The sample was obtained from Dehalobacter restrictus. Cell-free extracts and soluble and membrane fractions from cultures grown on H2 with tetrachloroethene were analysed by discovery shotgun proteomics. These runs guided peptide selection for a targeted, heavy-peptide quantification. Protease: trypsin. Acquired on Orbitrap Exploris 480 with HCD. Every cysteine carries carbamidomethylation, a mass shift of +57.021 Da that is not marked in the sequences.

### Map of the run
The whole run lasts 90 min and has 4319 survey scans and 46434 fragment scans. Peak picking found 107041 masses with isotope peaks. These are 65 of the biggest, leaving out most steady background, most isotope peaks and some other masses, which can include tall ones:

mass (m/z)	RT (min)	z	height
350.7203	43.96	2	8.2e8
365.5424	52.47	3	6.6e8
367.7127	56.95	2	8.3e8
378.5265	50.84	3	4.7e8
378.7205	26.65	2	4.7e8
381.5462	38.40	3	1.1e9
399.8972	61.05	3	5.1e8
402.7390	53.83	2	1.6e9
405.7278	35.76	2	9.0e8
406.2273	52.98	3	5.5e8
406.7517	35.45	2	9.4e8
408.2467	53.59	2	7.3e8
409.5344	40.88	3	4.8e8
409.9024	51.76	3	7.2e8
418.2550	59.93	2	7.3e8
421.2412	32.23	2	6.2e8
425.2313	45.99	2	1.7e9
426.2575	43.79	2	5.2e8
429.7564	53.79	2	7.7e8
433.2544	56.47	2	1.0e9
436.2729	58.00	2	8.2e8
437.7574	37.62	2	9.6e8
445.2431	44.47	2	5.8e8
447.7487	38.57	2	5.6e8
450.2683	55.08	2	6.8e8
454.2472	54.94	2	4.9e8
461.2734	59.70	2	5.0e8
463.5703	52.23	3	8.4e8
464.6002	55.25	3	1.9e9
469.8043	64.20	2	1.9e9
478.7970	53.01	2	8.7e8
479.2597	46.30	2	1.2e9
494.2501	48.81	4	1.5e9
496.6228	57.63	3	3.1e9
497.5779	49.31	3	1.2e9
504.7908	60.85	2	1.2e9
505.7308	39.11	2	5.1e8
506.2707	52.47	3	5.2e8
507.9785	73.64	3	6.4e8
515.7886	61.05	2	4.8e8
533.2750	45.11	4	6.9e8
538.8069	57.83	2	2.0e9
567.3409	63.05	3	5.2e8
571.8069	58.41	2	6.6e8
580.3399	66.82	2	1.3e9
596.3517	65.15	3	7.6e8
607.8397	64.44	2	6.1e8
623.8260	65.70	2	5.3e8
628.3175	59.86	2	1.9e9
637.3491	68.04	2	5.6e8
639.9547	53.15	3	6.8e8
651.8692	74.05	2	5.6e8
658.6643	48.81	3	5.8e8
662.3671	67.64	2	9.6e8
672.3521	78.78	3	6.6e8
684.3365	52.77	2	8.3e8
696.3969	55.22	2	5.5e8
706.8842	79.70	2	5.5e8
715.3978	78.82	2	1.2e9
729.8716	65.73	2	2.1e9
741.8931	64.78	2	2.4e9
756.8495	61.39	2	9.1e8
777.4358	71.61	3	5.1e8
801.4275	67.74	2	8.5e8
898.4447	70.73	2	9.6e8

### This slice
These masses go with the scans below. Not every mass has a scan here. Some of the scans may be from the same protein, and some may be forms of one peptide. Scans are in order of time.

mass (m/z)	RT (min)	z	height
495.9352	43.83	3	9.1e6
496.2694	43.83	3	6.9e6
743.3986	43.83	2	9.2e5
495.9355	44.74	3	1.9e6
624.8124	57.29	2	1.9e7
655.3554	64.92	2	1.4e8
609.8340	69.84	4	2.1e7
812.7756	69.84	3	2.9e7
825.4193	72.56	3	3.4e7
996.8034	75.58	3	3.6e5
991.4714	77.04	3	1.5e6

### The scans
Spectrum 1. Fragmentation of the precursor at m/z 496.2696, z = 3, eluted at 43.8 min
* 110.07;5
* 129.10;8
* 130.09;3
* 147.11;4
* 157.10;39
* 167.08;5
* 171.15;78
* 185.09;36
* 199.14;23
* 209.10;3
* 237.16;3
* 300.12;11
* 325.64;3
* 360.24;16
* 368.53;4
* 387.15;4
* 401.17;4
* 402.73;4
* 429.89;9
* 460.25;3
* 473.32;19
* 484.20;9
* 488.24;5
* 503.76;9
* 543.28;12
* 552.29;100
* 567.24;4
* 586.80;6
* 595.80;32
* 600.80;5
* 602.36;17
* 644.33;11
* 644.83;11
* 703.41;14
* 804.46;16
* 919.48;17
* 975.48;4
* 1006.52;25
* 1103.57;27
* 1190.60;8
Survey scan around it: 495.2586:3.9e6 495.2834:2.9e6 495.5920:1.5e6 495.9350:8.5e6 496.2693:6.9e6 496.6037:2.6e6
Candidate sequences:
1) VVPSPSDTTEIGRK with an M+1 precursor (99%)
Fragment matches:
mz,ion
552.29,y10^2
171.15,a2
157.10,PS-CO internal
185.09,PS internal
595.80,y11^2
1103.57,y10
1006.52,y9
199.14,b2
473.32,y4
602.36,y5
919.48,y8
804.46,y7
360.24,y3
703.41,y6
543.28,y10-H2O^2
300.12,PSD internal
644.83,y12^2 13C
644.33,y12^2
484.20,PSPSD internal
429.89,y12^3
503.76,y9^2
1190.60,y11
129.10,y1-H2O
586.80,y11-H2O^2
167.08,PS-H2O internal
147.11,y1
402.73,y7^2
387.15,SPSD internal
401.17,PSDT internal
460.25,y8^2
237.16,y4^2
130.09,y1-NH3

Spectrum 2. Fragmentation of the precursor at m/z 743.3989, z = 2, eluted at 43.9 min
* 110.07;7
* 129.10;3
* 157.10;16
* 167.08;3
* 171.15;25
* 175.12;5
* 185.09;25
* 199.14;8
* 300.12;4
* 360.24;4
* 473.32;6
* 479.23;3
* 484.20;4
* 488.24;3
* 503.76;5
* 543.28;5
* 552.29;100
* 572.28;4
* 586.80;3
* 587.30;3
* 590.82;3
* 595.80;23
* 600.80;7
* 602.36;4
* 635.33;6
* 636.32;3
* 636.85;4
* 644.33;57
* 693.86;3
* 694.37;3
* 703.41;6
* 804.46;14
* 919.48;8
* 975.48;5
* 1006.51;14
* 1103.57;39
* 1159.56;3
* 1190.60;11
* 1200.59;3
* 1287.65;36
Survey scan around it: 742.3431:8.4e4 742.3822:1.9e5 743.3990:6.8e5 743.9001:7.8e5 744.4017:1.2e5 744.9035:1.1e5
Candidate sequences:
1) VVPSPSDTTEIGRK (99%)
Fragment matches:
mz,ion
552.29,y10^2
644.33,y12^2
1103.57,y10
1287.65,y12
171.15,a2
185.09,PS internal
595.80,y11^2
157.10,PS-CO internal
1006.51,y9
804.46,y7
1190.60,y11
919.48,y8
199.14,b2
703.41,y6
473.32,y4
635.33,y12-H2O^2
543.28,y10-H2O^2
503.76,y9^2
484.20,PSPSD internal
300.12,PSD internal
360.24,y3
602.36,y5
587.30,y11-H2O^2 13C
167.08,PS-H2O internal
586.80,y11-H2O^2
694.37,y13^2 13C
129.10,y1-H2O
693.86,y13^2

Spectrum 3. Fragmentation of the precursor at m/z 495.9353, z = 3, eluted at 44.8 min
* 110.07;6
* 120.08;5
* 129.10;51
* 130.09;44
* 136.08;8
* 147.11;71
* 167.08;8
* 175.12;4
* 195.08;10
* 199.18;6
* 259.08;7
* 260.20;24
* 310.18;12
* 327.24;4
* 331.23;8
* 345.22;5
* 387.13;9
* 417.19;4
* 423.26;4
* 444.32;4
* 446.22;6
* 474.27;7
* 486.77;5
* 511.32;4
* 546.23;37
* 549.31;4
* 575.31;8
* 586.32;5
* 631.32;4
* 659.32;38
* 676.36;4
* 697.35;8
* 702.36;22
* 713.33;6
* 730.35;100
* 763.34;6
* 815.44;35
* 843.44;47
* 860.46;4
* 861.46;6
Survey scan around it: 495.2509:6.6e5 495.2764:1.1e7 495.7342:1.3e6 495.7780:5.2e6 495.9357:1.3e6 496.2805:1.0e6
Candidate sequences: no confident match

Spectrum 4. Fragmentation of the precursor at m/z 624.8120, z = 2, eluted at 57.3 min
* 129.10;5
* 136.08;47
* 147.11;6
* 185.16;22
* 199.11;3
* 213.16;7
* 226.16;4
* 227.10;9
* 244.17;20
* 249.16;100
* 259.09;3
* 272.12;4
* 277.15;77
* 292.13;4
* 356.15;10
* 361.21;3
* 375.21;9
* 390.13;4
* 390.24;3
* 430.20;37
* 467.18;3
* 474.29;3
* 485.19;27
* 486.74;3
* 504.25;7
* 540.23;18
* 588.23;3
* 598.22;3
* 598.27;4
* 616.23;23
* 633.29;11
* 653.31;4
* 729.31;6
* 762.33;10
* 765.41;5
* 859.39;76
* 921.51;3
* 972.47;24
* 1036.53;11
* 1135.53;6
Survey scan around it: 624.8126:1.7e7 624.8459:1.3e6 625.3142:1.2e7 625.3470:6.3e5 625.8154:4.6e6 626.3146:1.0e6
Candidate sequences:
1) IYLPEEEMPK (99%)
Fragment matches:
mz,ion
249.16,a2
277.15,b2
859.39,y7
136.08,Imm-Y
430.20,y7^2
485.19,PEEE internal
972.47,y8
616.23,PEEEM internal
244.17,y2
633.29,y5
356.15,PEE internal
762.33,y6
227.10,PE internal
375.21,y3
504.25,y4
1135.53,y9
147.11,y1
129.10,y1-H2O
390.13,EEM internal
226.16,y2-H2O
199.11,PE-CO internal
486.74,y8^2
259.09,EE internal
390.24,b3

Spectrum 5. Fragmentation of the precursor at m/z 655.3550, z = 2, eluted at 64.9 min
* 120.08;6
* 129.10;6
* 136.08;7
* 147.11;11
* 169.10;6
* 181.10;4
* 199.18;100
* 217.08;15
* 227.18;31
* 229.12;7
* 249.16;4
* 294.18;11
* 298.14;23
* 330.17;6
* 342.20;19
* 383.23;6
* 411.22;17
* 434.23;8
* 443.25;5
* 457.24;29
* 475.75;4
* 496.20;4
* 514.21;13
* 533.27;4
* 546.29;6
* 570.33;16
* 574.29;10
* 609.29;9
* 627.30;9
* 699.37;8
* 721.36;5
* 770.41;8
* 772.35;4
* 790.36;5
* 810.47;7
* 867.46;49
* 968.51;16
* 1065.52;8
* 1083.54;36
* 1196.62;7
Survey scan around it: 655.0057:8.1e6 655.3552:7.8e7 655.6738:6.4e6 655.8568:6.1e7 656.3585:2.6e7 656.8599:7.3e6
Candidate sequences:
1) LLDTPAEIYFK (99%)
Fragment matches:
mz,ion
199.18,a2
867.46,y7
1083.54,y9
227.18,b2
457.24,y3
298.14,PAE internal
342.20,b3
411.22,PAEI internal
968.51,y8
570.33,y4
217.08,DT internal
147.11,y1
294.18,y2
574.29,PAEIY internal
434.23,y7^2
1065.52,y9-H2O
770.41,y6
699.37,y5
1196.62,y10
229.12,LD internal
136.08,Imm-Y
169.10,PA internal
330.17,LDT internal
120.08,Imm-F
129.10,y1-H2O
443.25,b4
721.36,PAEIYF internal
475.75,y8-H2O^2
533.27,y9-H2O^2

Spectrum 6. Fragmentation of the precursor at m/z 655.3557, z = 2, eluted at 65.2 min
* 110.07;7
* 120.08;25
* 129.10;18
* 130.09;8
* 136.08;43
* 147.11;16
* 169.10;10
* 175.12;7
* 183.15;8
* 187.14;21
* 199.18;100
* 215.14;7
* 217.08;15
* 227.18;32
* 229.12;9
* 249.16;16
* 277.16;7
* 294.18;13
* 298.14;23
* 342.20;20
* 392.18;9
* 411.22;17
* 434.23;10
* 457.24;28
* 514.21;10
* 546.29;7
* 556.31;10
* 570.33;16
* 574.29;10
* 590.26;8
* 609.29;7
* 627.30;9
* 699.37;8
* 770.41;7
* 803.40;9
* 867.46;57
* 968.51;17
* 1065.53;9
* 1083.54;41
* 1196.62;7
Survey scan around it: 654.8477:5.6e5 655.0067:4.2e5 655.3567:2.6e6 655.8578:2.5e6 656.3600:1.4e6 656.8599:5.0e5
Same precursor as scan 5 and at about the same time. The peaks in common include that scan's y4, y5, y6, y7, y7^2, y8, y9 and y10.
Candidate sequences:
1) LLDTPAEIYFK (99%)
Fragment matches:
mz,ion
199.18,a2
867.46,y7
136.08,Imm-Y
1083.54,y9
227.18,b2
457.24,y3
120.08,Imm-F
298.14,PAE internal
342.20,b3
129.10,y1-H2O
968.51,y8
411.22,PAEI internal
147.11,y1
570.33,y4
217.08,DT internal
294.18,y2
574.29,PAEIY internal
169.10,PA internal
434.23,y7^2
229.12,LD internal
1065.53,y9-H2O
130.09,y1-NH3
699.37,y5
770.41,y6
1196.62,y10
277.16,y2-NH3

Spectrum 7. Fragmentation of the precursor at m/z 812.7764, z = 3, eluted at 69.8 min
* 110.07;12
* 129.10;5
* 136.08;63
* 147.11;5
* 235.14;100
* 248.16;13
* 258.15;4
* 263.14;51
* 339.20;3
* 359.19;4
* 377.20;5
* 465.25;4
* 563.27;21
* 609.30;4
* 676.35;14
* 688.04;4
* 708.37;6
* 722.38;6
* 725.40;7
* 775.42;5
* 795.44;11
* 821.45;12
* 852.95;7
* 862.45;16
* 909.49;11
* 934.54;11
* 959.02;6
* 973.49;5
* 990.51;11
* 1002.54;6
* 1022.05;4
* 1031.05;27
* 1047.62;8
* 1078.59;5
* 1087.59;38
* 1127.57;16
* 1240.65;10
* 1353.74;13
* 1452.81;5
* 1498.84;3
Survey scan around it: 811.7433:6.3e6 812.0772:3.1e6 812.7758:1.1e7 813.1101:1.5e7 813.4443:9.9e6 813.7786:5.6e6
Candidate sequences:
1) YVLGSVLDHVLLHQSVIGEETK (99%)
Fragment matches:
mz,ion
235.14,a2
136.08,Imm-Y
263.14,b2
1087.59,y20^2
1031.05,y19^2
563.27,y5
1127.57,y10
862.45,y8
676.35,y6
1353.74,y12
248.16,y2
110.07,Imm-H
909.49,y16^2
795.44,y14^2
990.51,y9
1240.65,y11
852.95,y15^2
725.40,y20^3
1002.54,y18^2
959.02,y17^2
1078.59,y20-H2O^2
775.42,y7
973.49,y9-NH3
377.20,y3
147.11,y1
129.10,y1-H2O
1452.81,y13
465.25,VLDH internal
1022.05,b19-NH3^2
359.19,y3-H2O
258.15,LGS internal

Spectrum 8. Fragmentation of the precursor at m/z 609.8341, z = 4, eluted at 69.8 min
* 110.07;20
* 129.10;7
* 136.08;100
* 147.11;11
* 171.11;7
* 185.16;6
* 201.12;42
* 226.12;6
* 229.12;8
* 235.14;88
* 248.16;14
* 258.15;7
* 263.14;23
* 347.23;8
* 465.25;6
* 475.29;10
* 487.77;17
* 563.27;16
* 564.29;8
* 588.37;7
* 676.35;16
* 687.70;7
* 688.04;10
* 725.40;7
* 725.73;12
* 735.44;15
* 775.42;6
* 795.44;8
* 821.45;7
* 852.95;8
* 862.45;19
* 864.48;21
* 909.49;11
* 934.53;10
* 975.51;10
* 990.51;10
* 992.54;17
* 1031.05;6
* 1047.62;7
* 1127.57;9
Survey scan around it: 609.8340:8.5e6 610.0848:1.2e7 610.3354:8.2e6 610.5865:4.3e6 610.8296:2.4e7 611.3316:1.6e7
The same neutral mass as scan 7, at another charge and at about the same time. Recurring here: scan 7's y8, y9, y10, y14^2, y15^2, y16^2, y19^2 and y20^3.
Candidate sequences:
1) YVLGSVLDHVLLHQSVIGEETK (99%)
Fragment matches:
mz,ion
136.08,Imm-Y
235.14,a2
263.14,b2
110.07,Imm-H
862.45,y8
563.27,y5
676.35,y6
248.16,y2
725.73,y20^3 13C
147.11,y1
909.49,y16^2
688.04,y19^3 13C
990.51,y9
1127.57,y10
852.95,y15^2
564.29,y10^2
795.44,y14^2
129.10,y1-H2O
258.15,LGS internal
687.70,y19^3
171.11,LG internal
725.40,y20^3
1031.05,y19^2
775.42,y7
465.25,VLDH internal
Probably co-isolated: DIQEFIQSIK, 2+, precursor 610.83. Ions: b2 229.12, y3 347.23, y4 475.29, y5 588.37, y6 735.44, y7 864.48, y8 992.54

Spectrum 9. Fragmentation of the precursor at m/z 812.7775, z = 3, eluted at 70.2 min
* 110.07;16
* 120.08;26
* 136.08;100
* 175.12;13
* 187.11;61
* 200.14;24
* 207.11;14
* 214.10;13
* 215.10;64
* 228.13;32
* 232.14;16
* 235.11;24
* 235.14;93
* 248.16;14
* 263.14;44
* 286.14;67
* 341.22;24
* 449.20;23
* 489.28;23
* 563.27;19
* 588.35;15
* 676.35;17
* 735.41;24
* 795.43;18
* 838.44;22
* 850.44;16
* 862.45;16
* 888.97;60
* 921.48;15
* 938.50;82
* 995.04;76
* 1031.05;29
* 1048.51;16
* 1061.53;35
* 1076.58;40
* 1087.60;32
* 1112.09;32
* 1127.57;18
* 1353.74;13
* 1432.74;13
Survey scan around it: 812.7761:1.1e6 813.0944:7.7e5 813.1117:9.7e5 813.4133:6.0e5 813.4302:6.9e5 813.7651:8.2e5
Same precursor as scan 7 and at about the same time. Recurring here: that scan's y5, y6, y8, y10, y12, y14^2, y19^2 and y20^2.
Candidate sequences:
1) YVLGSVLDHVLLHQSVIGEETK (90%)
Fragment matches:
mz,ion
136.08,Imm-Y
235.14,a2
263.14,b2
1087.60,y20^2
1031.05,y19^2
563.27,y5
795.43,y14^2
1127.57,y10
676.35,y6
862.45,y8
110.07,Imm-H
248.16,y2
1353.74,y12

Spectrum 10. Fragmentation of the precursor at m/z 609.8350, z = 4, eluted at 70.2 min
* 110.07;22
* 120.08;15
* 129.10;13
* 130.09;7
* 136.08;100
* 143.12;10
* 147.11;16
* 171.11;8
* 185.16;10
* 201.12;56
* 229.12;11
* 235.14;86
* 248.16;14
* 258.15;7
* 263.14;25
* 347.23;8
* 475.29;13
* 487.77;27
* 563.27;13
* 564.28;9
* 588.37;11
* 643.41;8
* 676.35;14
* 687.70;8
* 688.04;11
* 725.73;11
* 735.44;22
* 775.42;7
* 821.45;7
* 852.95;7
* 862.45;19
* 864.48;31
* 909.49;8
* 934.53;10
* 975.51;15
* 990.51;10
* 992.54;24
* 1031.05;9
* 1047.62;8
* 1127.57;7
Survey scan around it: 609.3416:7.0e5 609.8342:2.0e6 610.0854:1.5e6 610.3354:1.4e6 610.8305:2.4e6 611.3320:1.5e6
The same neutral mass as scan 9, at another charge and at about the same time. Recurring here: that scan's b2, y2, y5, y6, y8, y10 and y19^2.
Candidate sequences:
1) YVLGSVLDHVLLHQSVIGEETK (99%)
Fragment matches:
mz,ion
136.08,Imm-Y
235.14,a2
263.14,b2
110.07,Imm-H
862.45,y8
147.11,y1
676.35,y6
248.16,y2
129.10,y1-H2O
563.27,y5
688.04,y19^3 13C
990.51,y9
143.12,LG-CO internal
564.28,y10^2
1031.05,y19^2
687.70,y19^3
909.49,y16^2
171.11,LG internal
852.95,y15^2
1127.57,y10
258.15,LGS internal
130.09,y1-NH3
775.42,y7
Probably co-isolated: DIQEFIQSIK, 2+, precursor 610.83. Ions: b2 229.12, y3 347.23, y4 475.29, y5 588.37, y6 735.44, y7 864.48, y8 992.54

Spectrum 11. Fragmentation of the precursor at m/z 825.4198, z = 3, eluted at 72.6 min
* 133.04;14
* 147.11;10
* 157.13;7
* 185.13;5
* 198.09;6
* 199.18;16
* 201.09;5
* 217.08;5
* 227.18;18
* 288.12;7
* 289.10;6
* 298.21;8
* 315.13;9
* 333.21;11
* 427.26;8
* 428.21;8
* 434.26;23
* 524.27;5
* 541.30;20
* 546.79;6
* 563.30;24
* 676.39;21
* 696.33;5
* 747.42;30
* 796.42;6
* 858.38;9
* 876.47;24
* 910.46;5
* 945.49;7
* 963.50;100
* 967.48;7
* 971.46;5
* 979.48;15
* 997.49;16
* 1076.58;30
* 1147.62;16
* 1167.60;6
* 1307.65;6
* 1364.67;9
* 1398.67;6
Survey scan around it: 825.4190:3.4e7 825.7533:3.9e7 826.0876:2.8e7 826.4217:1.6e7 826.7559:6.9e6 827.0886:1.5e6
Candidate sequences:
1) ILAENPGTGGSLGCAISEAIETSVK (99%)
Fragment matches:
mz,ion
963.50,y9
747.42,y7
1076.58,y10
876.47,y8
563.30,y5
434.26,y4
676.39,y6
541.30,b5
227.18,b2
199.18,a2
1147.62,y11
997.49,b11
979.48,b11-H2O
133.04,Imm-C(cam)
333.21,y3
147.11,y1
1364.67,y13
315.13,AEN internal
428.21,LAEN internal
427.26,b4
298.21,b3
945.49,y9-H2O
157.13,LA-CO internal
967.48,y20^2
288.12,SEA internal
289.10,GCA internal
1307.65,y12
1398.67,b15
796.42,b8
1167.60,b13
524.27,b5-NH3
217.08,SE internal
910.46,b10
201.09,AE internal
185.13,LA internal

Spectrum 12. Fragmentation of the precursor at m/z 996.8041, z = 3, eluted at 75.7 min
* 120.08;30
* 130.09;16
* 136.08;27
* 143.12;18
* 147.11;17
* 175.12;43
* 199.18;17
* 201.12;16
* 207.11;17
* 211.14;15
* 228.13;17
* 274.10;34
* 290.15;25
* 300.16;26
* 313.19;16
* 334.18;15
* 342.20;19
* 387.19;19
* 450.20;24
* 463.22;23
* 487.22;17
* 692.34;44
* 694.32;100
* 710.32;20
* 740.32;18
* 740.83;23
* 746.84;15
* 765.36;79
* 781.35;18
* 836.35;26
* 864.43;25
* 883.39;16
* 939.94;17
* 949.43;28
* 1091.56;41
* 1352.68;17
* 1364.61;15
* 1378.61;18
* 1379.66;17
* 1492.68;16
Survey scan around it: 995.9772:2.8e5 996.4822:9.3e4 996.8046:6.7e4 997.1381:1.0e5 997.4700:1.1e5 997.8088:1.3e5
Candidate sequences:
1) YGIEPEM(+15.99)IIGCVGGGSNFGGLVAPFMGDK (90%)
Fragment matches:
mz,ion
694.32,y6
765.36,y7
1091.56,y11
120.08,Imm-F
949.43,b8
136.08,Imm-Y
300.16,GIE internal
836.35,b7
864.43,y8
450.20,y4
463.22,b4
228.13,GGL internal
487.22,PEM(+15.99)I internal
147.11,y1
1352.68,y13
130.09,y1-NH3
1492.68,b14
334.18,b3

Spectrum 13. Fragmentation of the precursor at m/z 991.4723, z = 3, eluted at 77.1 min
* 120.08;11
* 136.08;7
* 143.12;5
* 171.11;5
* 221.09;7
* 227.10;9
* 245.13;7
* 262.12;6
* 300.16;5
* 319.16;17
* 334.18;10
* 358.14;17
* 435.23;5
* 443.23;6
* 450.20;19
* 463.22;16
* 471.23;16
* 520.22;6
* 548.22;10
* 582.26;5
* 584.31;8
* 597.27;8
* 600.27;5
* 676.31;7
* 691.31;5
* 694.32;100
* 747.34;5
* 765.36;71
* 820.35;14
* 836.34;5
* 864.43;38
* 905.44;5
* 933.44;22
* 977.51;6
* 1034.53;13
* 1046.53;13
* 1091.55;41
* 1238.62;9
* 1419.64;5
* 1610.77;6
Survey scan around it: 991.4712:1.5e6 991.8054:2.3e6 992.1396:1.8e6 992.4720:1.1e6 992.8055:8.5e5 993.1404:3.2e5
Compared with scan 12, this peptide measures about 16.00 Da lighter. Recurring here: scan 12's b3, b4, y4, y6, y7, y8 and y11. Moved by the same mass: scan 12's b7 to 820.35, b8 to 933.44.
Candidate sequences:
1) YGIEPEMIIGCVGGGSNFGGLVAPFMGDK (99%)
Fragment matches:
mz,ion
694.32,y6
765.36,y7
1091.55,y11
864.43,y8
933.44,b8
450.20,y4
319.16,y3
358.14,PEM internal
463.22,b4
471.23,PEMI internal
820.35,b7
1034.53,y10
1046.53,b9
120.08,Imm-F
334.18,b3
548.22,PFMGD internal
227.10,EP internal
1238.62,y12
584.31,PEMII internal
597.27,y5
245.13,PF internal
221.09,b2
676.31,y6-H2O
136.08,Imm-Y
977.51,y9
262.12,NF internal
1610.77,y17
747.34,y7-H2O
435.23,a4
905.44,a8
171.11,GI internal
143.12,GI-CO internal
300.16,GIE internal

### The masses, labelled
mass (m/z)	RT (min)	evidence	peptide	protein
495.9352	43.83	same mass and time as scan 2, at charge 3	VVPSPSDTTEIGRK	tryptophan synthase (A0A857DH23)
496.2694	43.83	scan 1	VVPSPSDTTEIGRK with an M+1 precursor	tryptophan synthase (A0A857DH23)
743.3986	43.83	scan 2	VVPSPSDTTEIGRK	tryptophan synthase (A0A857DH23)
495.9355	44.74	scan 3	unlabelled	-
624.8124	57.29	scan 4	IYLPEEEMPK	tryptophan synthase (A0A857DH23)
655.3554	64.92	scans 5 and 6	LLDTPAEIYFK	tryptophan synthase (A0A857DH23)
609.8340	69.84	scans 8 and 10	YVLGSVLDHVLLHQSVIGEETK	tryptophan synthase (A0A857DH23)
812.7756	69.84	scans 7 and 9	YVLGSVLDHVLLHQSVIGEETK	tryptophan synthase (A0A857DH23)
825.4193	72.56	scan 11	ILAENPGTGGSLGCAISEAIETSVK	tryptophan synthase (A0A857DH23)
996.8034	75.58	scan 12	YGIEPEM(+15.99)IIGCVGGGSNFGGLVAPFMGDK	tryptophan synthase (A0A857DH23)
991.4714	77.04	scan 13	YGIEPEMIIGCVGGGSNFGGLVAPFMGDK	tryptophan synthase (A0A857DH23)

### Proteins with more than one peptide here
- Scans 1, 2, 4, 5, 6, 7, 8, 9, 10, 11, 12 and 13: 6 peptides of tryptophan synthase (GQ588_08295, A0A857DH23). These scans cover residues 8-17, 94-104, 184-222, 228-249 and 255-283 of its 456 residues.